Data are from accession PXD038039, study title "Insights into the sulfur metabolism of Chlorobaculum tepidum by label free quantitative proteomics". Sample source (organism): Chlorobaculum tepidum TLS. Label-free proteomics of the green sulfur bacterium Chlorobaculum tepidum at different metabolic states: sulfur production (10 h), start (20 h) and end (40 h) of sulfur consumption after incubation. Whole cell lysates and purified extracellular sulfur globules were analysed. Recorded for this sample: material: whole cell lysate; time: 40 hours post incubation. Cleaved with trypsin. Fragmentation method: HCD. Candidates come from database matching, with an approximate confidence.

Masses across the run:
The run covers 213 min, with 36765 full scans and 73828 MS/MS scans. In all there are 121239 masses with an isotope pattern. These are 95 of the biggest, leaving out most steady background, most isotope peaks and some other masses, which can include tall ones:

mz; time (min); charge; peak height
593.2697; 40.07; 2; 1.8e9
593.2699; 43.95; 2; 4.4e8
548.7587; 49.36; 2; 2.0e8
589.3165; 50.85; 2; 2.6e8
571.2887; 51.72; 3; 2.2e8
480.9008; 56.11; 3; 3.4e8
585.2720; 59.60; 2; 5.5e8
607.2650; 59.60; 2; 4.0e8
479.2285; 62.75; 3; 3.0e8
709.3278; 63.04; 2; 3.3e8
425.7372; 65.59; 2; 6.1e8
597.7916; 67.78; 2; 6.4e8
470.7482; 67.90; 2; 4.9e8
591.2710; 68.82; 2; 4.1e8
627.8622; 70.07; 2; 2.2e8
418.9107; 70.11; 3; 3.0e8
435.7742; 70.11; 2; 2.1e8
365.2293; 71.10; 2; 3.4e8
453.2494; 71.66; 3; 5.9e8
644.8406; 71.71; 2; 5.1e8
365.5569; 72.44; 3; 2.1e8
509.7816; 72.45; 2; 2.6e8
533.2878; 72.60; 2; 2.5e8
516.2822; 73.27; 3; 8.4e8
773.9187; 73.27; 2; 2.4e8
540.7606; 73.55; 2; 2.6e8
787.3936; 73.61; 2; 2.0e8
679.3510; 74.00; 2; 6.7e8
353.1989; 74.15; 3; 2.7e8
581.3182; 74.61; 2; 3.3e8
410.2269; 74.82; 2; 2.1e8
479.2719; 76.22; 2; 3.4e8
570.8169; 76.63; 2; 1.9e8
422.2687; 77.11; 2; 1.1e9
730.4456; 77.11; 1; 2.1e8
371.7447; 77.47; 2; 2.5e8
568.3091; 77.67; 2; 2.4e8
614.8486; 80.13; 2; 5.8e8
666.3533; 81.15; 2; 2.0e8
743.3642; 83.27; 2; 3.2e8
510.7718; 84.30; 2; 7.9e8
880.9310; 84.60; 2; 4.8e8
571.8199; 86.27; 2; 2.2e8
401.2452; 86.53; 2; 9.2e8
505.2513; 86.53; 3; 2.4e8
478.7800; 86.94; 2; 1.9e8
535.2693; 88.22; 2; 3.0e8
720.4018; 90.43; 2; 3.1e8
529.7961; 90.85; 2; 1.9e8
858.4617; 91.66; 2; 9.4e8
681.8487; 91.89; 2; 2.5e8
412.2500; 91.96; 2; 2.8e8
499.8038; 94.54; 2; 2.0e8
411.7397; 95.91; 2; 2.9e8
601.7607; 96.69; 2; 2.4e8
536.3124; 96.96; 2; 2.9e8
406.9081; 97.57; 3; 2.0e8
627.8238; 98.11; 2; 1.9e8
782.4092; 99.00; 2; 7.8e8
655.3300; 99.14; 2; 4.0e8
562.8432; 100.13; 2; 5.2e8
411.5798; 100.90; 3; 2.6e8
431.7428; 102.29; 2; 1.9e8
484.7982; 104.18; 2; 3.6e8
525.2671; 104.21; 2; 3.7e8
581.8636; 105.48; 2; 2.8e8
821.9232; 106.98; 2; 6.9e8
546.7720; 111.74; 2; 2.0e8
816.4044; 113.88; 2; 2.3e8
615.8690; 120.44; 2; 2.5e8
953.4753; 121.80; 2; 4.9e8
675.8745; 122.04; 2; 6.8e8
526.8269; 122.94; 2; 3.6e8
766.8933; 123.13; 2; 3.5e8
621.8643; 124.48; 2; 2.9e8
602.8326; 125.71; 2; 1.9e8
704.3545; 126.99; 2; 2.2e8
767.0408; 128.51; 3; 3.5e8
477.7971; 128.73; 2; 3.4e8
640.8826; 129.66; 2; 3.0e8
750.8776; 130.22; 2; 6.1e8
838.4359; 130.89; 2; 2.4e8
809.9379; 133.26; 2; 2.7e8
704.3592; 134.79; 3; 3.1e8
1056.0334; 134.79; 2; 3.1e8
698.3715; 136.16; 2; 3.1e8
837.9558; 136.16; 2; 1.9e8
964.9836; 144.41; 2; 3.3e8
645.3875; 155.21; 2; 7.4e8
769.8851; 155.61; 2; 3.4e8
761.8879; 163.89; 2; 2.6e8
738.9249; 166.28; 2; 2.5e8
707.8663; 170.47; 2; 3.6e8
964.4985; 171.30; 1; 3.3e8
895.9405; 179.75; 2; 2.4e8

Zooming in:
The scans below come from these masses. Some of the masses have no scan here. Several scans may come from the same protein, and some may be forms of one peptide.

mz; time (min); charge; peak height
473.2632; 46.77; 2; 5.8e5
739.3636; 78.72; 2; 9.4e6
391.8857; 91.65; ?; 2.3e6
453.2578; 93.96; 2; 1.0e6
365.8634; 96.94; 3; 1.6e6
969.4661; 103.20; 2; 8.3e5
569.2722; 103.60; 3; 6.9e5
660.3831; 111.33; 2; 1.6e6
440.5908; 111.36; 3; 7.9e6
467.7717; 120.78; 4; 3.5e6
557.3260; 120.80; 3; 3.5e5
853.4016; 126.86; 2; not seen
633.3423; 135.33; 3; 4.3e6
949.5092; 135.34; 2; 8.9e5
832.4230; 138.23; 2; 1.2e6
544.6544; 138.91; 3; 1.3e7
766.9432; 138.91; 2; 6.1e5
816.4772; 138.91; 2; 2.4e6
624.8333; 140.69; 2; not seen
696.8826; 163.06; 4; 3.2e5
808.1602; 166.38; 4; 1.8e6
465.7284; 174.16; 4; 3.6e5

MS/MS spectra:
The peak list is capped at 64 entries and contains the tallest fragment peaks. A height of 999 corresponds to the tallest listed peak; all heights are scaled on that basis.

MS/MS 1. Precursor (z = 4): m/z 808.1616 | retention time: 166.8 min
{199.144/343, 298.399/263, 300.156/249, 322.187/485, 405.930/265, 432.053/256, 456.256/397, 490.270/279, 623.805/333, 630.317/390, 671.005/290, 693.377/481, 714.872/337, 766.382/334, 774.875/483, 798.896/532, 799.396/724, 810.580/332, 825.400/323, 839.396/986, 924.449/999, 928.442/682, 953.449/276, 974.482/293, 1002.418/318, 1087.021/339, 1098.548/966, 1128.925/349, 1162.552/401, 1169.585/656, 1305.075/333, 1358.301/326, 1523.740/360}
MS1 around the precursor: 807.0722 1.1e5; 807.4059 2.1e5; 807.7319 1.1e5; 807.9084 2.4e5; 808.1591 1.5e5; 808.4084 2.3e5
Proposed peptide: no confident match
Several fragments fit a peptide of similar m/z: VVEFAHQHDVTVEGELGVLAGIEDEVHATK/4 at m/z 807.91, with 199.144 b2, 456.256 y4, 799.396 y7, 928.442 y8, 1098.548 y10, 1169.585 y11

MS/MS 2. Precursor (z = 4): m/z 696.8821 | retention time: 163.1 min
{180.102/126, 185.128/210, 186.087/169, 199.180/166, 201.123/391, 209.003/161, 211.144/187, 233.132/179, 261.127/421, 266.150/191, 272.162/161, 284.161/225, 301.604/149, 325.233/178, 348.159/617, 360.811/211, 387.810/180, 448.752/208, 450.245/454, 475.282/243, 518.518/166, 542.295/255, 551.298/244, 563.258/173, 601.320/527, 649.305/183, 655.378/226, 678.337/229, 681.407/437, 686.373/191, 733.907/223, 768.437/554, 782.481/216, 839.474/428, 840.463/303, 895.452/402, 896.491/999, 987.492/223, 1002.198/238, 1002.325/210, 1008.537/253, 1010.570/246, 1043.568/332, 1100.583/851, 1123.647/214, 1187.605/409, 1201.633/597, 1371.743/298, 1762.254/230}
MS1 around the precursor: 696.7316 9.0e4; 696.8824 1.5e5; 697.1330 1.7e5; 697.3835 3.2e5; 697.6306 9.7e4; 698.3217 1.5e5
Proposed peptide: SLM(ox)LANLKDGQILGLTGFGASGHQVLK, high
Ions assigned:
{180.102/126 "n/a", 185.128/210 "int. LA", 186.087/169 "int. AN", 199.180/166 "n/a", 201.123/391 "b2", 209.003/161 "n/a", 211.144/187 "n/a", 233.132/179 "int. LM(ox)-CO", 261.127/421 "int. LM(ox)", 266.150/191 "n/a", 272.162/161 "int. GLT", 284.161/225 "b3-CH4SO", 301.604/149 "n/a", 325.233/178 "n/a", 348.159/617 "b3", 360.811/211 "n/a", 387.810/180 "n/a", 448.752/208 "y9 2+", 450.245/454 "n/a", 475.282/243 "n/a", 518.518/166 "n/a", 542.295/255 "n/a", 551.298/244 "n/a", 563.258/173 "n/a", 601.320/527 "y12 2+", 649.305/183 "n/a", 655.378/226 "n/a", 678.337/229 "n/a", 681.407/437 "y6", 686.373/191 "y14 2+", 733.907/223 "y15-H2O 2+", 768.437/554 "y7", 782.481/216 "n/a", 839.474/428 "y8", 840.463/303 "n/a", 895.452/402 "n/a", 896.491/999 "y9", 987.492/223 "n/a", 1002.198/238 "n/a", 1002.325/210 "n/a", 1008.537/253 "n/a", 1010.570/246 "n/a", 1043.568/332 "y10", 1100.583/851 "y11", 1123.647/214 "n/a", 1187.605/409 "b11", 1201.633/597 "y12", 1371.743/298 "y14", 1762.254/230 "n/a"}

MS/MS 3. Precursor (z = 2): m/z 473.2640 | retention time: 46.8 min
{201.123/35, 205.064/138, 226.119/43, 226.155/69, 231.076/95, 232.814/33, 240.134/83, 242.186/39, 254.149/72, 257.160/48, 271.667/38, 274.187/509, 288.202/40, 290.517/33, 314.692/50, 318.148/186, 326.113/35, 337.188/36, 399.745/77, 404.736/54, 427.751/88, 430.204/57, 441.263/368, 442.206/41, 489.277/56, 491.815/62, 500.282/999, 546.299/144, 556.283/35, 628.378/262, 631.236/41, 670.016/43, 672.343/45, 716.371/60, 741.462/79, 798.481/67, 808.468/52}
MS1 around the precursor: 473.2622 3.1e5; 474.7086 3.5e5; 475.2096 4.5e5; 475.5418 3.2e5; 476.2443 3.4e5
Proposed peptide: M(ox)GLKPEVR, very high
Ions assigned:
{201.123/35 "n/a", 205.064/138 "b2", 226.119/43 "n/a", 226.155/69 "int. KP", 231.076/95 "n/a", 232.814/33 "n/a", 240.134/83 "n/a", 242.186/39 "int. LK", 254.149/72 "b3-CH4SO", 257.160/48 "y2-NH3", 271.667/38 "n/a", 274.187/509 "y2", 288.202/40 "n/a", 290.517/33 "n/a", 314.692/50 "y5 2+", 318.148/186 "b3", 326.113/35 "n/a", 337.188/36 "n/a", 399.745/77 "y7 2+", 404.736/54 "n/a", 427.751/88 "n/a", 430.204/57 "n/a", 441.263/368 "precursor-CH4SO 2+", 442.206/41 "n/a", 489.277/56 "n/a", 491.815/62 "n/a", 500.282/999 "y4", 546.299/144 "n/a", 556.283/35 "n/a", 628.378/262 "y5", 631.236/41 "n/a", 670.016/43 "n/a", 672.343/45 "b6", 716.371/60 "n/a", 741.462/79 "y6", 798.481/67 "y7", 808.468/52 "n/a"}

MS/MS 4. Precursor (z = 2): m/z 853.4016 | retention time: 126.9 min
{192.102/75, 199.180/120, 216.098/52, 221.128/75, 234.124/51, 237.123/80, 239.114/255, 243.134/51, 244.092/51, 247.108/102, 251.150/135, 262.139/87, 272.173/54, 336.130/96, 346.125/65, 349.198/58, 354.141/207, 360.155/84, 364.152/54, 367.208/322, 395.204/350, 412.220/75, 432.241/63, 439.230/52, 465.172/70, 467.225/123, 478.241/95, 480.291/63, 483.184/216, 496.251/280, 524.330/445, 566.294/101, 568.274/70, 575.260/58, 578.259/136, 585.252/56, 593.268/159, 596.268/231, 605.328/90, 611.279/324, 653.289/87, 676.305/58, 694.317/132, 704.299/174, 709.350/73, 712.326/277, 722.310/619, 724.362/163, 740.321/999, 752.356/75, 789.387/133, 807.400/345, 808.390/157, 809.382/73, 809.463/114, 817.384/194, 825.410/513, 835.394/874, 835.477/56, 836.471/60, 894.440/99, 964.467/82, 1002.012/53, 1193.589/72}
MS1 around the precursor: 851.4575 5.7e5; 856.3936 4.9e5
Proposed peptide: ESHDSELLAGISYER, low
Ions assigned:
{192.102/75 "n/a", 199.180/120 "n/a", 216.098/52 "n/a", 221.128/75 "n/a", 234.124/51 "n/a", 237.123/80 "n/a", 239.114/255 "n/a", 243.134/51 "n/a", 244.092/51 "n/a", 247.108/102 "n/a", 251.150/135 "n/a", 262.139/87 "n/a", 272.173/54 "n/a", 336.130/96 "b3-H2O", 346.125/65 "n/a", 349.198/58 "n/a", 354.141/207 "b3", 360.155/84 "n/a", 364.152/54 "n/a", 367.208/322 "n/a", 395.204/350 "n/a", 412.220/75 "n/a", 432.241/63 "n/a", 439.230/52 "n/a", 465.172/70 "n/a", 467.225/123 "y3", 478.241/95 "n/a", 480.291/63 "n/a", 483.184/216 "n/a", 496.251/280 "n/a", 524.330/445 "n/a", 566.294/101 "n/a", 568.274/70 "n/a", 575.260/58 "n/a", 578.259/136 "n/a", 585.252/56 "n/a", 593.268/159 "n/a", 596.268/231 "n/a", 605.328/90 "n/a", 611.279/324 "n/a", 653.289/87 "n/a", 676.305/58 "n/a", 694.317/132 "n/a", 704.299/174 "n/a", 709.350/73 "n/a", 712.326/277 "n/a", 722.310/619 "n/a", 724.362/163 "y6", 740.321/999 "n/a", 752.356/75 "n/a", 789.387/133 "n/a", 807.400/345 "n/a", 808.390/157 "n/a", 809.382/73 "n/a", 809.463/114 "n/a", 817.384/194 "n/a", 825.410/513 "n/a", 835.394/874 "n/a", 835.477/56 "n/a", 836.471/60 "n/a", 894.440/99 "n/a", 964.467/82 "n/a", 1002.012/53 "n/a", 1193.589/72 "n/a"}

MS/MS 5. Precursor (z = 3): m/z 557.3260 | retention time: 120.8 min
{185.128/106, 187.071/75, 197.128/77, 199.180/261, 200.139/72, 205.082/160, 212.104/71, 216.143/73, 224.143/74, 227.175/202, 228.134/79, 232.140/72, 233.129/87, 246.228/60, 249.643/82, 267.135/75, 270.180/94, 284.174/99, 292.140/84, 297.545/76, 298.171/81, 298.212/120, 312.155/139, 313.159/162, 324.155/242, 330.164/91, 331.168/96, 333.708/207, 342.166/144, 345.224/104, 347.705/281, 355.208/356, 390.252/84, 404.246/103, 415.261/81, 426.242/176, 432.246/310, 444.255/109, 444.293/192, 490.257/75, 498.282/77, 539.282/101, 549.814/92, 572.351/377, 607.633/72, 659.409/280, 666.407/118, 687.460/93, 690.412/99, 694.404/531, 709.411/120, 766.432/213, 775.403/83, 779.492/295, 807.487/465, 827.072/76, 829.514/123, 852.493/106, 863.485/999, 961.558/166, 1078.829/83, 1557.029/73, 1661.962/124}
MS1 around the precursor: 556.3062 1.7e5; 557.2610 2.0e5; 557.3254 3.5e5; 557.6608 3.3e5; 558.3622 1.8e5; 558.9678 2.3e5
Proposed peptide: PPRFPVIPGHQVIGR, very high
Ions assigned:
{185.128/106 "n/a", 187.071/75 "n/a", 197.128/77 "int. PV", 199.180/261 "n/a", 200.139/72 "int. QV-CO", 205.082/160 "n/a", 212.104/71 "n/a", 216.143/73 "n/a", 224.143/74 "n/a", 227.175/202 "n/a", 228.134/79 "int. QV", 232.140/72 "y2", 233.129/87 "n/a", 246.228/60 "n/a", 249.643/82 "b4 2+", 267.135/75 "n/a", 270.180/94 "int. VIG", 284.174/99 "n/a", 292.140/84 "int. PGH", 297.545/76 "n/a", 298.171/81 "b5 2+", 298.212/120 "n/a", 312.155/139 "n/a", 313.159/162 "n/a", 324.155/242 "n/a", 330.164/91 "n/a", 331.168/96 "n/a", 333.708/207 "n/a", 342.166/144 "n/a", 345.224/104 "y3", 347.705/281 "b6 2+", 355.208/356 "y6 2+", 390.252/84 "n/a", 404.246/103 "b7 2+", 415.261/81 "n/a", 426.242/176 "n/a", 432.246/310 "y8 2+", 444.255/109 "n/a", 444.293/192 "y4", 490.257/75 "n/a", 498.282/77 "b4", 539.282/101 "n/a", 549.814/92 "b10 2+", 572.351/377 "y5", 607.633/72 "n/a", 659.409/280 "n/a", 666.407/118 "a6", 687.460/93 "n/a", 690.412/99 "n/a", 694.404/531 "b6", 709.411/120 "y6", 766.432/213 "y7", 775.403/83 "n/a", 779.492/295 "a7", 807.487/465 "b7", 827.072/76 "n/a", 829.514/123 "n/a", 852.493/106 "n/a", 863.485/999 "y8", 961.558/166 "b9", 1078.829/83 "n/a", 1557.029/73 "n/a", 1661.962/124 "n/a"}

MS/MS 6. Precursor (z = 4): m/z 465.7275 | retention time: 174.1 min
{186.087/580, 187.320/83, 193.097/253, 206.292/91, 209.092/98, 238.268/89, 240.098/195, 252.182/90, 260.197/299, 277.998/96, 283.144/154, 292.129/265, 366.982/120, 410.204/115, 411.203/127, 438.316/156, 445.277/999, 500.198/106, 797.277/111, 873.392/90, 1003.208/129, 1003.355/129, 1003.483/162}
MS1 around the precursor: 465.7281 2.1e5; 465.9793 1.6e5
Proposed peptide: not identified

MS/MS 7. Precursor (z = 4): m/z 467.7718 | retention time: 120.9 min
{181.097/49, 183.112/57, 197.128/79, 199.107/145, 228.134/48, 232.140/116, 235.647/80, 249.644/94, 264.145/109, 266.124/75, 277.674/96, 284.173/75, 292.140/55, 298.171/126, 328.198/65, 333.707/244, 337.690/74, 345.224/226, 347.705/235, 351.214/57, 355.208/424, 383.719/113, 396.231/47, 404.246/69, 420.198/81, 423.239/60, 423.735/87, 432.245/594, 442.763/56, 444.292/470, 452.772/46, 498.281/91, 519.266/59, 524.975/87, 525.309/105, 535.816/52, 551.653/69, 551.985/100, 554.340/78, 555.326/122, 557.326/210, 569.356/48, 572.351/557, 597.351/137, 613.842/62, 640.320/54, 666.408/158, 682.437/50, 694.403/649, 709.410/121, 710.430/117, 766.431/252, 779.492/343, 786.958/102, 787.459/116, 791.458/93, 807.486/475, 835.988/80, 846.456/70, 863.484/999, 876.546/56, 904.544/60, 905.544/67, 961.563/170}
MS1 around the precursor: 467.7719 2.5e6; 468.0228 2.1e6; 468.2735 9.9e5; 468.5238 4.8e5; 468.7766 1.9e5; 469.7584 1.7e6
Compared with scan 5, this peptide measures about 198.10 Da heavier. The peaks in common include scan 5's y3, y4, y5, y6, y6 2+, y7, y8 and y8 2+.
Proposed peptide: TPPPRFPVIPGHQVIGR, very high
Ions assigned:
{181.097/49 "b2-H2O", 183.112/57 "n/a", 197.128/79 "int. PV", 199.107/145 "b2", 228.134/48 "int. QV", 232.140/116 "y2", 235.647/80 "n/a", 249.644/94 "n/a", 264.145/109 "n/a", 266.124/75 "int. HQ", 277.674/96 "n/a", 284.173/75 "n/a", 292.140/55 "int. PGH", 298.171/126 "n/a", 328.198/65 "y3-NH3", 333.707/244 "n/a", 337.690/74 "n/a", 345.224/226 "y3", 347.705/235 "n/a", 351.214/57 "int. PPR", 355.208/424 "y6 2+", 383.719/113 "y7 2+", 396.231/47 "n/a", 404.246/69 "n/a", 420.198/81 "int. PGHQ", 423.239/60 "n/a", 423.735/87 "y8-NH3 2+", 432.245/594 "y8 2+", 442.763/56 "n/a", 444.292/470 "y4", 452.772/46 "n/a", 498.281/91 "int. PPRF", 519.266/59 "int. PGHQV", 524.975/87 "y14 3+", 525.309/105 "y14 3+ M+1", 535.816/52 "n/a", 551.653/69 "n/a", 551.985/100 "n/a", 554.340/78 "n/a", 555.326/122 "y5-NH3", 557.326/210 "y15 3+", 569.356/48 "n/a", 572.351/557 "y5", 597.351/137 "int. PRFPV", 613.842/62 "n/a", 640.320/54 "n/a", 666.408/158 "n/a", 682.437/50 "n/a", 694.403/649 "int. PPRFPV", 709.410/121 "y6", 710.430/117 "int. PRFPVI", 766.431/252 "y7", 779.492/343 "n/a", 786.958/102 "y14 2+", 787.459/116 "y14 2+ M+1", 791.458/93 "n/a", 807.486/475 "n/a", 835.988/80 "n/a", 846.456/70 "y8-NH3", 863.484/999 "y8", 876.546/56 "n/a", 904.544/60 "n/a", 905.544/67 "n/a", 961.563/170 "n/a"}

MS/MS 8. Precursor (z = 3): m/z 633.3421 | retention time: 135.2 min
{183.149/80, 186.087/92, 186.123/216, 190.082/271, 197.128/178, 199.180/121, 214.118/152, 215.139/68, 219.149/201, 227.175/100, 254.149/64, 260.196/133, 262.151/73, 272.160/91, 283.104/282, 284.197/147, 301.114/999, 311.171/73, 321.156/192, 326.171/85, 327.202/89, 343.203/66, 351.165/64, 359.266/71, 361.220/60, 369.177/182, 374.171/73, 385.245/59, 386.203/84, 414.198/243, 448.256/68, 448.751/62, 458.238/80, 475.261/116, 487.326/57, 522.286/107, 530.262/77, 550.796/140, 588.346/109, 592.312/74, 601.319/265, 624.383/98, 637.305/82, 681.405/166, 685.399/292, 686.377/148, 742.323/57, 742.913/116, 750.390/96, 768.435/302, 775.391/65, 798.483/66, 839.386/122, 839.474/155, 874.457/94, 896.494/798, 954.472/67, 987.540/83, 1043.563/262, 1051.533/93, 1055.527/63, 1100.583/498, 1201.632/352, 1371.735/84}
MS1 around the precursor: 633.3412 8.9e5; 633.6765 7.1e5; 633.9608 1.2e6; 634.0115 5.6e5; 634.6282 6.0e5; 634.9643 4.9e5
Relative to scan 2, the neutral mass is about 886.49 Da lighter. Shared peaks include scan 2's y9, y9 2+, y10, y11, y12, y12 2+, y14 and y14 2+. Moved by the same mass: that scan's b11 to 301.114 (b3 here).
Proposed peptide: DGQILGLTGFGASGHQVLK, very high
Ions assigned:
{183.149/80 "n/a", 186.087/92 "int. GQ", 186.123/216 "n/a", 190.082/271 "n/a", 197.128/178 "int. LT-H2O", 199.180/121 "int. IL-CO", 214.118/152 "n/a", 215.139/68 "int. LT", 219.149/201 "n/a", 227.175/100 "int. IL", 254.149/64 "int. GLT-H2O", 260.196/133 "y2", 262.151/73 "n/a", 272.160/91 "int. GLT", 283.104/282 "b3-H2O", 284.197/147 "int. ILG", 301.114/999 "b3", 311.171/73 "n/a", 321.156/192 "n/a", 326.171/85 "n/a", 327.202/89 "n/a", 343.203/66 "n/a", 351.165/64 "n/a", 359.266/71 "y3", 361.220/60 "n/a", 369.177/182 "n/a", 374.171/73 "n/a", 385.245/59 "int. LGLT", 386.203/84 "a4", 414.198/243 "b4", 448.256/68 "n/a", 448.751/62 "y9 2+", 458.238/80 "n/a", 475.261/116 "n/a", 487.326/57 "y4", 522.286/107 "y10 2+", 530.262/77 "n/a", 550.796/140 "y11 2+", 588.346/109 "n/a", 592.312/74 "y12-H2O 2+", 601.319/265 "y12 2+", 624.383/98 "y5", 637.305/82 "n/a", 681.405/166 "y6", 685.399/292 "n/a", 686.377/148 "y14 2+", 742.323/57 "n/a", 742.913/116 "y15 2+", 750.390/96 "n/a", 768.435/302 "y7", 775.391/65 "n/a", 798.483/66 "n/a", 839.386/122 "n/a", 839.474/155 "y8", 874.457/94 "n/a", 896.494/798 "y9", 954.472/67 "n/a", 987.540/83 "n/a", 1043.563/262 "y10", 1051.533/93 "n/a", 1055.527/63 "n/a", 1100.583/498 "y11", 1201.632/352 "y12", 1371.735/84 "y14"}

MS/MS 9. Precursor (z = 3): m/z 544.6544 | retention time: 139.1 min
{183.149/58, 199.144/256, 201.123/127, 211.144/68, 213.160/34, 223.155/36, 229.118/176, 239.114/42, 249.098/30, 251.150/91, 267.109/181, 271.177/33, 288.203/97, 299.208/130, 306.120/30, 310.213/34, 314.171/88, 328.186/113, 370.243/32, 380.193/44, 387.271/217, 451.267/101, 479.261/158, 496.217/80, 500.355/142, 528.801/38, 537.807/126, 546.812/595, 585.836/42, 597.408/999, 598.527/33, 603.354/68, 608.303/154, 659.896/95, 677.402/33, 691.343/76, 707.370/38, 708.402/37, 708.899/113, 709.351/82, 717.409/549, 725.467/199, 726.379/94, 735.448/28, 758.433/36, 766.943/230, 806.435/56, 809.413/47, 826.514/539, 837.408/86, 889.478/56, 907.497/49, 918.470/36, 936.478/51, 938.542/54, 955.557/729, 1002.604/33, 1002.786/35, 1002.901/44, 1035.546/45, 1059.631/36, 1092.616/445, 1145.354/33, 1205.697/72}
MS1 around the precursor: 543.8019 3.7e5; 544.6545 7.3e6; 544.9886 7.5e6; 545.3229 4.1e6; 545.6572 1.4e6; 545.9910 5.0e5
Proposed peptide: VVDLLHETQPLVLR, very high
Ions assigned:
{183.149/58 "int. PL-CO", 199.144/256 "b2", 201.123/127 "int. DL-CO", 211.144/68 "int. PL", 213.160/34 "int. LV", 223.155/36 "int. LH-CO", 229.118/176 "int. DL", 239.114/42 "int. HE-CO", 249.098/30 "int. HE-H2O", 251.150/91 "int. LH", 267.109/181 "int. HE", 271.177/33 "y2-NH3", 288.203/97 "y2", 299.208/130 "y5 2+", 306.120/30 "n/a", 310.213/34 "int. PLV", 314.171/88 "b3", 328.186/113 "int. VDL", 370.243/32 "y3-NH3", 380.193/44 "int. LHE", 387.271/217 "y3", 451.267/101 "n/a", 479.261/158 "int. DLLH", 496.217/80 "int. HETQ", 500.355/142 "y4", 528.801/38 "n/a", 537.807/126 "y9-H2O 2+", 546.812/595 "y9 2+", 585.836/42 "n/a", 597.408/999 "y5", 598.527/33 "n/a", 603.354/68 "y10 2+", 608.303/154 "n/a", 659.896/95 "y11 2+", 677.402/33 "b6", 691.343/76 "n/a", 707.370/38 "n/a", 708.402/37 "y12-H2O 2+", 708.899/113 "y12-NH3 2+", 709.351/82 "n/a", 717.409/549 "y12 2+", 725.467/199 "y6", 726.379/94 "n/a", 735.448/28 "n/a", 758.433/36 "y13-NH3 2+", 766.943/230 "y13 2+", 806.435/56 "b7", 809.413/47 "n/a", 826.514/539 "y7", 837.408/86 "n/a", 889.478/56 "b8-H2O", 907.497/49 "n/a", 918.470/36 "n/a", 936.478/51 "n/a", 938.542/54 "n/a", 955.557/729 "y8", 1002.604/33 "n/a", 1002.786/35 "n/a", 1002.901/44 "n/a", 1035.546/45 "b9", 1059.631/36 "n/a", 1092.616/445 "y9", 1145.354/33 "n/a", 1205.697/72 "y10"}

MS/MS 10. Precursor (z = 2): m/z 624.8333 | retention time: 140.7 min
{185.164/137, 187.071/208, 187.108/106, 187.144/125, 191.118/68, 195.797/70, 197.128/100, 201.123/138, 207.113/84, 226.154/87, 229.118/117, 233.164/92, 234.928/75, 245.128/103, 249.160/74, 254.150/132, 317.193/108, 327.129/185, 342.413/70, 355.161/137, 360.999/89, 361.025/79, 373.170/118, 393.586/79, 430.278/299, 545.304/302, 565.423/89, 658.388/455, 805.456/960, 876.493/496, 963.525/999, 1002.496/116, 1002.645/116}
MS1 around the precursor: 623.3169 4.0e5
Proposed peptide: ADVSAFLDIAAR, very high
Ions assigned:
{185.164/137 "n/a", 187.071/208 "b2", 187.108/106 "int. VS", 187.144/125 "n/a", 191.118/68 "n/a", 195.797/70 "n/a", 197.128/100 "n/a", 201.123/138 "int. LD-CO", 207.113/84 "n/a", 226.154/87 "n/a", 229.118/117 "int. LD", 233.164/92 "n/a", 234.928/75 "n/a", 245.128/103 "n/a", 249.160/74 "n/a", 254.150/132 "n/a", 317.193/108 "y3", 327.129/185 "n/a", 342.413/70 "n/a", 355.161/137 "b4-H2O", 360.999/89 "n/a", 361.025/79 "n/a", 373.170/118 "b4", 393.586/79 "n/a", 430.278/299 "y4", 545.304/302 "y5", 565.423/89 "n/a", 658.388/455 "y6", 805.456/960 "y7", 876.493/496 "y8", 963.525/999 "y9", 1002.496/116 "n/a", 1002.645/116 "n/a"}

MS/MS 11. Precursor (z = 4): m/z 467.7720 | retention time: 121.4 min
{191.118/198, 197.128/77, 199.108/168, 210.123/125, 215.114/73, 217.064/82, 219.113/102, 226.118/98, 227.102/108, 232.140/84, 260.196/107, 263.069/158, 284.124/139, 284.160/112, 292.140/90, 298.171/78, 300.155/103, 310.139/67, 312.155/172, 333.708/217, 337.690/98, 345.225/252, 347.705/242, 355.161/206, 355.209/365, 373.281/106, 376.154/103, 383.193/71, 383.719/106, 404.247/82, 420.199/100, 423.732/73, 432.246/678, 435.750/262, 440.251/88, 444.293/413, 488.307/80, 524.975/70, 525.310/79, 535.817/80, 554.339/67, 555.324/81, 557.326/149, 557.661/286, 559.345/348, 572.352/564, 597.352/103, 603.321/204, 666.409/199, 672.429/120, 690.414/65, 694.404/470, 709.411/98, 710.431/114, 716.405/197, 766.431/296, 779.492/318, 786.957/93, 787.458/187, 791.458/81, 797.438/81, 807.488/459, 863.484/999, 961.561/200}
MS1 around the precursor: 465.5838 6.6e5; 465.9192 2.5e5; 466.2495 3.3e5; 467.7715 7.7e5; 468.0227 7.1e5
The same precursor as scan 7. Recurring here: that scan's y6 2+, y7, y7 2+, y8, y8 2+, y14 2+, y14 3+ and y15 3+.
Proposed peptide: TPPPRFPVIPGHQVIGR, very high
Ions assigned:
{191.118/198 "n/a", 197.128/77 "n/a", 199.108/168 "b2", 210.123/125 "n/a", 215.114/73 "y2-NH3", 217.064/82 "n/a", 219.113/102 "n/a", 226.118/98 "n/a", 227.102/108 "n/a", 232.140/84 "y2", 260.196/107 "n/a", 263.069/158 "n/a", 284.124/139 "n/a", 284.160/112 "n/a", 292.140/90 "int. PGH", 298.171/78 "n/a", 300.155/103 "n/a", 310.139/67 "n/a", 312.155/172 "n/a", 333.708/217 "n/a", 337.690/98 "n/a", 345.225/252 "y3", 347.705/242 "n/a", 355.161/206 "n/a", 355.209/365 "y6 2+", 373.281/106 "n/a", 376.154/103 "n/a", 383.193/71 "n/a", 383.719/106 "y7 2+", 404.247/82 "n/a", 420.199/100 "int. PGHQ", 423.732/73 "y8-NH3 2+", 432.246/678 "y8 2+", 435.750/262 "n/a", 440.251/88 "n/a", 444.293/413 "y4", 488.307/80 "n/a", 524.975/70 "y14 3+", 525.310/79 "y14 3+ M+1", 535.817/80 "n/a", 554.339/67 "n/a", 555.324/81 "y5-NH3", 557.326/149 "y15 3+", 557.661/286 "y15 3+ M+1", 559.345/348 "n/a", 572.352/564 "y5", 597.352/103 "int. PRFPV", 603.321/204 "n/a", 666.409/199 "n/a", 672.429/120 "n/a", 690.414/65 "n/a", 694.404/470 "int. PPRFPV", 709.411/98 "y6", 710.431/114 "int. PRFPVI", 716.405/197 "n/a", 766.431/296 "y7", 779.492/318 "n/a", 786.957/93 "y14 2+", 787.458/187 "n/a", 791.458/81 "n/a", 797.438/81 "n/a", 807.488/459 "n/a", 863.484/999 "y8", 961.561/200 "n/a"}
Looks chimeric with: M(ox)DIADLLK/2 at m/z 467.75, with 260.196 y2, 263.069 b2, 373.281 y3, 376.154 b3, 488.307 y4, 559.345 y5, 672.429 y6, 787.458 y7

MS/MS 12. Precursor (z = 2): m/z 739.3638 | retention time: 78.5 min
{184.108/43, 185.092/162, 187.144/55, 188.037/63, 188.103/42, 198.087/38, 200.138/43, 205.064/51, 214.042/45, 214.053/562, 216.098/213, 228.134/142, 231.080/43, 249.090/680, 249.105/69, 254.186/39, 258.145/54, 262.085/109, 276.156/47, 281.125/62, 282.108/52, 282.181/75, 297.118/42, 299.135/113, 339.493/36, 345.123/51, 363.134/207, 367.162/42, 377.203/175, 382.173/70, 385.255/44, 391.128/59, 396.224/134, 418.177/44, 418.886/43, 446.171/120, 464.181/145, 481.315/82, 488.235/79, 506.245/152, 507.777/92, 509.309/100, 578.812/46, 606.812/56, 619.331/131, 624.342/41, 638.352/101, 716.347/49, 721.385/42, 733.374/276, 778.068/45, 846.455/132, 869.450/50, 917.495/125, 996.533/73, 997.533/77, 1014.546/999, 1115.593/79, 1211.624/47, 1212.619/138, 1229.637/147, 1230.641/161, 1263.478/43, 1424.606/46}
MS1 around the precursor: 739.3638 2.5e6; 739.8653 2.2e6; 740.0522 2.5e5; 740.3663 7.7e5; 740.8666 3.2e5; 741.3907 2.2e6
Proposed peptide: no peptide assigned

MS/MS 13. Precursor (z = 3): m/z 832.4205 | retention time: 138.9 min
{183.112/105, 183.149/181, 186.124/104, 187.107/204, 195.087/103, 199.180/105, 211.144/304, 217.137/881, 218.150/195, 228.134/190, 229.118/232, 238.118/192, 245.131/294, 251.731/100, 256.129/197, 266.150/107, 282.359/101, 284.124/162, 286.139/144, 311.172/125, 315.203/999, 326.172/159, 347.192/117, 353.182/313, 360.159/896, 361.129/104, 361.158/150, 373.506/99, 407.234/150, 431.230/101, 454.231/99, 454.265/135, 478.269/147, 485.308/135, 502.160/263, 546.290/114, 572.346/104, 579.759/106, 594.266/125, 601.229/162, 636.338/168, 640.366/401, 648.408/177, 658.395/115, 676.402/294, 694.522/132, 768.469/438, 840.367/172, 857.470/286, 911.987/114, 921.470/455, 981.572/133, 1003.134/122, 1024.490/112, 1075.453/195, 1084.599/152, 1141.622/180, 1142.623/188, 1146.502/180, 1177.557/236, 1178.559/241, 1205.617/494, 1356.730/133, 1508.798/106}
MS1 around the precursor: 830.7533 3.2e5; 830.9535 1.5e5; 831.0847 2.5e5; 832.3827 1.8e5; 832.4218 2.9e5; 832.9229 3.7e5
Proposed peptide: not identified
Several fragments fit a peptide of similar m/z: MIDVGGGIGDISAAM(ox)LK/2 at m/z 832.42, with 245.131 b2, 360.159 b3, 407.234 y3, 478.269 y4, 636.338 y6, 921.470 y9, 1205.617 y13

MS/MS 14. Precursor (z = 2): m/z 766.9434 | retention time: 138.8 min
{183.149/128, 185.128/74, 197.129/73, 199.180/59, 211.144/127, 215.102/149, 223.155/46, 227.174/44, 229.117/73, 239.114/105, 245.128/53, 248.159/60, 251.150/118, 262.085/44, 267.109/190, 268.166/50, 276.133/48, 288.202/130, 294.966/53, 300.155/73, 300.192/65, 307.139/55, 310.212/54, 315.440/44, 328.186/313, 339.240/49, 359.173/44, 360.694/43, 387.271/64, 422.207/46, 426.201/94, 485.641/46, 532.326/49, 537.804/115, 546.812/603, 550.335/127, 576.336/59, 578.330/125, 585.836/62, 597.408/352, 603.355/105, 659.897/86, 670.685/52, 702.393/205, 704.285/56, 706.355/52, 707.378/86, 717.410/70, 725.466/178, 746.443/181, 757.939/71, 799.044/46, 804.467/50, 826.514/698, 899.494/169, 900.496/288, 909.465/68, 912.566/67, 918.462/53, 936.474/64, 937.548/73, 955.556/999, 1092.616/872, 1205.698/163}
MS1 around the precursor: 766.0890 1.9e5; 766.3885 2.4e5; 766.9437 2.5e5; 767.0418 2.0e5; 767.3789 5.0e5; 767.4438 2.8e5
Against scan 9, this peptide measures about 99.07 Da lighter. The two peak together, so the shorter may have broken off the longer in the ion source. The peaks in common include that scan's y7, y8, y9, y9 2+, y10, y10 2+, y11 2+ and y12 2+. Moved by the same mass: that scan's b3 to 215.102 (b2 here), b6 to 578.330 (b5 here), b7 to 707.378 (b6 here), b9 to 936.474 (b8 here).
Proposed peptide: VDLLHETQPLVLR, very high
Ions assigned:
{183.149/128 "int. PL-CO", 185.128/74 "n/a", 197.129/73 "n/a", 199.180/59 "int. LL-CO", 211.144/127 "int. PL", 215.102/149 "b2", 223.155/46 "int. LH-CO", 227.174/44 "int. LL", 229.117/73 "int. DL", 239.114/105 "int. HE-CO", 245.128/53 "n/a", 248.159/60 "n/a", 251.150/118 "int. LH", 262.085/44 "n/a", 267.109/190 "int. HE", 268.166/50 "n/a", 276.133/48 "n/a", 288.202/130 "y2", 294.966/53 "n/a", 300.155/73 "n/a", 300.192/65 "a3", 307.139/55 "n/a", 310.212/54 "int. PLV", 315.440/44 "n/a", 328.186/313 "b3", 339.240/49 "n/a", 359.173/44 "n/a", 360.694/43 "n/a", 387.271/64 "y3", 422.207/46 "n/a", 426.201/94 "n/a", 485.641/46 "n/a", 532.326/49 "n/a", 537.804/115 "y9-H2O 2+", 546.812/603 "y9 2+", 550.335/127 "a5", 576.336/59 "n/a", 578.330/125 "b5", 585.836/62 "n/a", 597.408/352 "y5", 603.355/105 "y10 2+", 659.897/86 "y11 2+", 670.685/52 "n/a", 702.393/205 "n/a", 704.285/56 "n/a", 706.355/52 "n/a", 707.378/86 "b6", 717.410/70 "y12 2+", 725.466/178 "y6", 746.443/181 "n/a", 757.939/71 "precursor-H2O 2+", 799.044/46 "n/a", 804.467/50 "n/a", 826.514/698 "y7", 899.494/169 "n/a", 900.496/288 "n/a", 909.465/68 "n/a", 912.566/67 "n/a", 918.462/53 "b8-H2O", 936.474/64 "b8", 937.548/73 "y8-H2O", 955.556/999 "y8", 1092.616/872 "y9", 1205.698/163 "y10"}

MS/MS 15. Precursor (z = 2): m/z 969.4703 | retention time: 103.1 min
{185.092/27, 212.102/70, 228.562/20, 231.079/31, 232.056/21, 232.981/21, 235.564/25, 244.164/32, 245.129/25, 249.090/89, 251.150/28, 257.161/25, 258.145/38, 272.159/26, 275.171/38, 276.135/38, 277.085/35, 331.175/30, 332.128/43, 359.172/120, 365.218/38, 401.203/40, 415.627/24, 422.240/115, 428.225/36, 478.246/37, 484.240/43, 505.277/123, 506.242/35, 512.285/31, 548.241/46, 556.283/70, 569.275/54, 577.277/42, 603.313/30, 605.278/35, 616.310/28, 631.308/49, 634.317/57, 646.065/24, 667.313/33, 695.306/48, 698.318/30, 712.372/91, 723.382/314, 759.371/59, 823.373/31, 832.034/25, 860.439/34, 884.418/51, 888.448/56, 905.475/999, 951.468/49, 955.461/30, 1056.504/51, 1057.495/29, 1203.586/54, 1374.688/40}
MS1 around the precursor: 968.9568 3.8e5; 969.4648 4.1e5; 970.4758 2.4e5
Proposed peptide: no confident match

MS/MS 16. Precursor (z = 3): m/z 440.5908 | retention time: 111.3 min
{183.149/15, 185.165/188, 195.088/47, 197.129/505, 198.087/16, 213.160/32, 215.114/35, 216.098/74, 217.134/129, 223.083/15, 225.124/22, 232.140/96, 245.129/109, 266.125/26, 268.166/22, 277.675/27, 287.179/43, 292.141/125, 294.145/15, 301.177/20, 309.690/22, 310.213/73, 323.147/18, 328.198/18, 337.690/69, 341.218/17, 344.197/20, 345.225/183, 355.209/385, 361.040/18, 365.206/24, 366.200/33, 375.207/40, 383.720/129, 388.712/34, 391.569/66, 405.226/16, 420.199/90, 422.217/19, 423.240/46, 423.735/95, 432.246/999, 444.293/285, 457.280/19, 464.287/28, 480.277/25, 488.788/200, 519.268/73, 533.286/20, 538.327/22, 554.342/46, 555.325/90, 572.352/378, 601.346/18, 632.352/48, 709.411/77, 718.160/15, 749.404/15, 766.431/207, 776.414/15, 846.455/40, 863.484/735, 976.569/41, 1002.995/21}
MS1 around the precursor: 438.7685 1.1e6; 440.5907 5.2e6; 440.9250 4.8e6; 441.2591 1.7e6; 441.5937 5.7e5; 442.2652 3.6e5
Relative to scan 5, this peptide measures about 350.21 Da lighter. Shared peaks include that scan's y3, y4, y5, y6, y6 2+, y7, y8 and y8 2+. Moved by the same mass: scan 5's b6 to 344.197 (b3 here), b7 to 457.280 (b4 here).
Proposed peptide: FPVIPGHQVIGR, very high
Ions assigned:
{183.149/15 "n/a", 185.165/188 "int. VI-CO", 195.088/47 "int. GH", 197.129/505 "int. PV", 198.087/16 "n/a", 213.160/32 "int. VI", 215.114/35 "y2-NH3", 216.098/74 "n/a", 217.134/129 "a2", 223.083/15 "n/a", 225.124/22 "n/a", 232.140/96 "y2", 245.129/109 "b2", 266.125/26 "int. HQ", 268.166/22 "int. IPG", 277.675/27 "n/a", 287.179/43 "n/a", 292.141/125 "int. PGH", 294.145/15 "n/a", 301.177/20 "n/a", 309.690/22 "n/a", 310.213/73 "int. PVI", 323.147/18 "int. GHQ", 328.198/18 "y3-NH3", 337.690/69 "n/a", 341.218/17 "int. QVI", 344.197/20 "b3", 345.225/183 "y3", 355.209/385 "y6 2+", 361.040/18 "n/a", 365.206/24 "n/a", 366.200/33 "n/a", 375.207/40 "y7-NH3 2+", 383.720/129 "y7 2+", 388.712/34 "n/a", 391.569/66 "y11 3+", 405.226/16 "int. IPGH", 420.199/90 "int. PGHQ", 422.217/19 "int. GHQV", 423.240/46 "n/a", 423.735/95 "y8-NH3 2+", 432.246/999 "y8 2+", 444.293/285 "y4", 457.280/19 "b4", 464.287/28 "int. PVIPG", 480.277/25 "y9-NH3 2+", 488.788/200 "y9 2+", 519.268/73 "int. PGHQV", 533.286/20 "n/a", 538.327/22 "y10 2+", 554.342/46 "n/a", 555.325/90 "y5-NH3", 572.352/378 "y5", 601.346/18 "int. PVIPGH", 632.352/48 "int. PGHQVI", 709.411/77 "y6", 718.160/15 "n/a", 749.404/15 "y7-NH3", 766.431/207 "y7", 776.414/15 "n/a", 846.455/40 "y8-NH3", 863.484/735 "y8", 976.569/41 "y9", 1002.995/21 "n/a"}

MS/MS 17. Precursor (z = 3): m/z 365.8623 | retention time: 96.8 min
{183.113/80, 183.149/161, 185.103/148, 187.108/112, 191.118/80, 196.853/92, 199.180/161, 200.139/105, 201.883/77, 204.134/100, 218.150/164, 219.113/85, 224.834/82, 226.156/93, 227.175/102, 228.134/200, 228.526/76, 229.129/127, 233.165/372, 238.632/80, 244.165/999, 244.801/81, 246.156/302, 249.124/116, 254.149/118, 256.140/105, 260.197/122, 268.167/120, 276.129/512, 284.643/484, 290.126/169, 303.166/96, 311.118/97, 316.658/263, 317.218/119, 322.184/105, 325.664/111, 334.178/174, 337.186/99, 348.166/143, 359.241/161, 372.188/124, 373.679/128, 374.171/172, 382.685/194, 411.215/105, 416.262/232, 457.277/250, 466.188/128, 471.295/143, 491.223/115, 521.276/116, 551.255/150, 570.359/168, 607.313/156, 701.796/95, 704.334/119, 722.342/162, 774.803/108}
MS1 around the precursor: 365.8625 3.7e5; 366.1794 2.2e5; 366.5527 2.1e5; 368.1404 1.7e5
Proposed peptide: unknown

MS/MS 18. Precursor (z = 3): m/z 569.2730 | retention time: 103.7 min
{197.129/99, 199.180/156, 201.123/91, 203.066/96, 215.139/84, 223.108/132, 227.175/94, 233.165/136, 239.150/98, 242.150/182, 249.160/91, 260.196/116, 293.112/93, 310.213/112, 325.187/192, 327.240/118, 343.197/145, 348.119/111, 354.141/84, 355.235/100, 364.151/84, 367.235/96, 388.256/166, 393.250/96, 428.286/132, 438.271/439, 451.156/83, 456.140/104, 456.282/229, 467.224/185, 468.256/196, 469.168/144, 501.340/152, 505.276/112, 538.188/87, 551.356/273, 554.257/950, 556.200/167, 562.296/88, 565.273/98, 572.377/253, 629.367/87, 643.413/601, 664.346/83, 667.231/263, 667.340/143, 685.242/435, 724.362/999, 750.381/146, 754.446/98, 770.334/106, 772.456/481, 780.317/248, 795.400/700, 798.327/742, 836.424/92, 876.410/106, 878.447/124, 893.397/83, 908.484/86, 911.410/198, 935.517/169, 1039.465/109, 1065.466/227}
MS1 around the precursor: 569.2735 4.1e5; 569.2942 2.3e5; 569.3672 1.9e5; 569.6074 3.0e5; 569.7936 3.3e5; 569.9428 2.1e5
Proposed peptide: ESHDSELLAGISYER, very high
Ions assigned:
{197.129/99 "n/a", 199.180/156 "int. LL-CO", 201.123/91 "int. IS", 203.066/96 "n/a", 215.139/84 "n/a", 223.108/132 "n/a", 227.175/94 "int. LL", 233.165/136 "n/a", 239.150/98 "n/a", 242.150/182 "int. LAG", 249.160/91 "n/a", 260.196/116 "n/a", 293.112/93 "int. YE", 310.213/112 "n/a", 325.187/192 "n/a", 327.240/118 "n/a", 343.197/145 "n/a", 348.119/111 "n/a", 354.141/84 "b3", 355.235/100 "int. LLAG", 364.151/84 "n/a", 367.235/96 "n/a", 388.256/166 "n/a", 393.250/96 "n/a", 428.286/132 "n/a", 438.271/439 "n/a", 451.156/83 "b4-H2O", 456.140/104 "n/a", 456.282/229 "n/a", 467.224/185 "y3", 468.256/196 "n/a", 469.168/144 "b4", 501.340/152 "n/a", 505.276/112 "n/a", 538.188/87 "b5-H2O", 551.356/273 "n/a", 554.257/950 "y4", 556.200/167 "b5", 562.296/88 "n/a", 565.273/98 "n/a", 572.377/253 "n/a", 629.367/87 "n/a", 643.413/601 "n/a", 664.346/83 "n/a", 667.231/263 "b6-H2O", 667.340/143 "y5", 685.242/435 "b6", 724.362/999 "y6", 750.381/146 "n/a", 754.446/98 "n/a", 770.334/106 "a7", 772.456/481 "n/a", 780.317/248 "b7-H2O", 795.400/700 "y7", 798.327/742 "b7", 836.424/92 "n/a", 876.410/106 "n/a", 878.447/124 "n/a", 893.397/83 "b8-H2O", 908.484/86 "y8", 911.410/198 "b8", 935.517/169 "n/a", 1039.465/109 "b10", 1065.466/227 "n/a"}
Looks chimeric with: DSYEAALGALK/2 at m/z 569.29, with 203.066 b2, 260.196 y2, 388.256 y4, 501.340 y5, 572.377 y6, 643.413 y7, 772.456 y8, 935.517 y9

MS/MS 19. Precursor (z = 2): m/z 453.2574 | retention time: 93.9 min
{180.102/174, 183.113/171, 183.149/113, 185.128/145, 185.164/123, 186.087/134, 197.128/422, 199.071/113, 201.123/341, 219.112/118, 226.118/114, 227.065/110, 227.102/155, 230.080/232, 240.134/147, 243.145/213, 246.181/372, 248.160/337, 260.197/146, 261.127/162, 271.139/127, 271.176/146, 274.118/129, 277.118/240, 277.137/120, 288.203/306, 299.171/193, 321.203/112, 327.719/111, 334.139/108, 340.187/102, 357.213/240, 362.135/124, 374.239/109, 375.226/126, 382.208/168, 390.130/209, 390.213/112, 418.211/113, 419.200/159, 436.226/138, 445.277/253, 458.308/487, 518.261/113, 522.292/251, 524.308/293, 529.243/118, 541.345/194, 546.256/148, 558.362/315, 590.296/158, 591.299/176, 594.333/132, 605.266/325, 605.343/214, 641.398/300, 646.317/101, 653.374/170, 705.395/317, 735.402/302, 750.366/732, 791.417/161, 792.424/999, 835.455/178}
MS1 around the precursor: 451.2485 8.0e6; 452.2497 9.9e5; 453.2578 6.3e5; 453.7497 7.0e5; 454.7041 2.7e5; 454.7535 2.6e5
Proposed peptide: SLM(ox)LANLK, high
Ions assigned:
{180.102/174 "n/a", 183.113/171 "b2-H2O", 183.149/113 "n/a", 185.128/145 "n/a", 185.164/123 "n/a", 186.087/134 "n/a", 197.128/422 "n/a", 199.071/113 "n/a", 201.123/341 "b2", 219.112/118 "n/a", 226.118/114 "n/a", 227.065/110 "n/a", 227.102/155 "n/a", 230.080/232 "n/a", 240.134/147 "n/a", 243.145/213 "n/a", 246.181/372 "n/a", 248.160/337 "n/a", 260.197/146 "y2", 261.127/162 "n/a", 271.139/127 "n/a", 271.176/146 "n/a", 274.118/129 "n/a", 277.118/240 "n/a", 277.137/120 "n/a", 288.203/306 "n/a", 299.171/193 "n/a", 321.203/112 "n/a", 327.719/111 "n/a", 334.139/108 "n/a", 340.187/102 "n/a", 357.213/240 "y3-NH3", 362.135/124 "n/a", 374.239/109 "y3", 375.226/126 "n/a", 382.208/168 "n/a", 390.130/209 "n/a", 390.213/112 "n/a", 418.211/113 "n/a", 419.200/159 "n/a", 436.226/138 "n/a", 445.277/253 "y4", 458.308/487 "n/a", 518.261/113 "n/a", 522.292/251 "n/a", 524.308/293 "n/a", 529.243/118 "n/a", 541.345/194 "n/a", 546.256/148 "n/a", 558.362/315 "y5", 590.296/158 "n/a", 591.299/176 "n/a", 594.333/132 "n/a", 605.266/325 "n/a", 605.343/214 "n/a", 641.398/300 "y6-CH4SO", 646.317/101 "b6", 653.374/170 "n/a", 705.395/317 "y6", 735.402/302 "n/a", 750.366/732 "n/a", 791.417/161 "n/a", 792.424/999 "n/a", 835.455/178 "n/a"}

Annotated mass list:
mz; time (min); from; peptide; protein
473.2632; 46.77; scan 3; M(ox)GLKPEVR; Alcohol dehydrogenase, zinc-containing (Q8KCY2)
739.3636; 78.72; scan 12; unknown; -
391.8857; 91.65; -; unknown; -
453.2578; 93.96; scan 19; SLM(ox)LANLK; Alcohol dehydrogenase, zinc-containing (Q8KCY2)
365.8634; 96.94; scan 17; unknown; -
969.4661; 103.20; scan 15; unknown; -
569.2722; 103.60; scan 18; ESHDSELLAGISYER; Alcohol dehydrogenase, zinc-containing (Q8KCY2)
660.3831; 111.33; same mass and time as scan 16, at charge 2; FPVIPGHQVIGR; Alcohol dehydrogenase, zinc-containing (Q8KCY2)
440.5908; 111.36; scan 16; FPVIPGHQVIGR; Alcohol dehydrogenase, zinc-containing (Q8KCY2)
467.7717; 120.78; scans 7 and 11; TPPPRFPVIPGHQVIGR; Alcohol dehydrogenase, zinc-containing (Q8KCY2)
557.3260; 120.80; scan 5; PPRFPVIPGHQVIGR; Alcohol dehydrogenase, zinc-containing (Q8KCY2)
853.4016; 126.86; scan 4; ESHDSELLAGISYER (uncertain); Alcohol dehydrogenase, zinc-containing (Q8KCY2), if the peptide is right
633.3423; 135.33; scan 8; DGQILGLTGFGASGHQVLK; Alcohol dehydrogenase, zinc-containing (Q8KCY2)
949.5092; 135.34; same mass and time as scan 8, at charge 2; DGQILGLTGFGASGHQVLK; Alcohol dehydrogenase, zinc-containing (Q8KCY2)
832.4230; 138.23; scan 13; unknown; -
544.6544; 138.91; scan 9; VVDLLHETQPLVLR; Alcohol dehydrogenase, zinc-containing (Q8KCY2)
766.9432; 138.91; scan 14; VDLLHETQPLVLR; Alcohol dehydrogenase, zinc-containing (Q8KCY2)
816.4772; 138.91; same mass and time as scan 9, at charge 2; VVDLLHETQPLVLR; Alcohol dehydrogenase, zinc-containing (Q8KCY2)
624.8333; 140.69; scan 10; ADVSAFLDIAAR; Alcohol dehydrogenase, zinc-containing (Q8KCY2)
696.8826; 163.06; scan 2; SLM(ox)LANLKDGQILGLTGFGASGHQVLK; Alcohol dehydrogenase, zinc-containing (Q8KCY2)
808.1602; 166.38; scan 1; unknown; -
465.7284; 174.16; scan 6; unknown; -

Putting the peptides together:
- Scans 2, 3, 5, 7, 8, 9, 10, 11, 14, 16, 18 and 19: 11 peptides of Alcohol dehydrogenase, zinc-containing (CT1275, Q8KCY2). These scans cover residues 6-19, 52-68, 158-184, 261-275 and 292-311 of its 338 residues. Scan 4 may belong here too.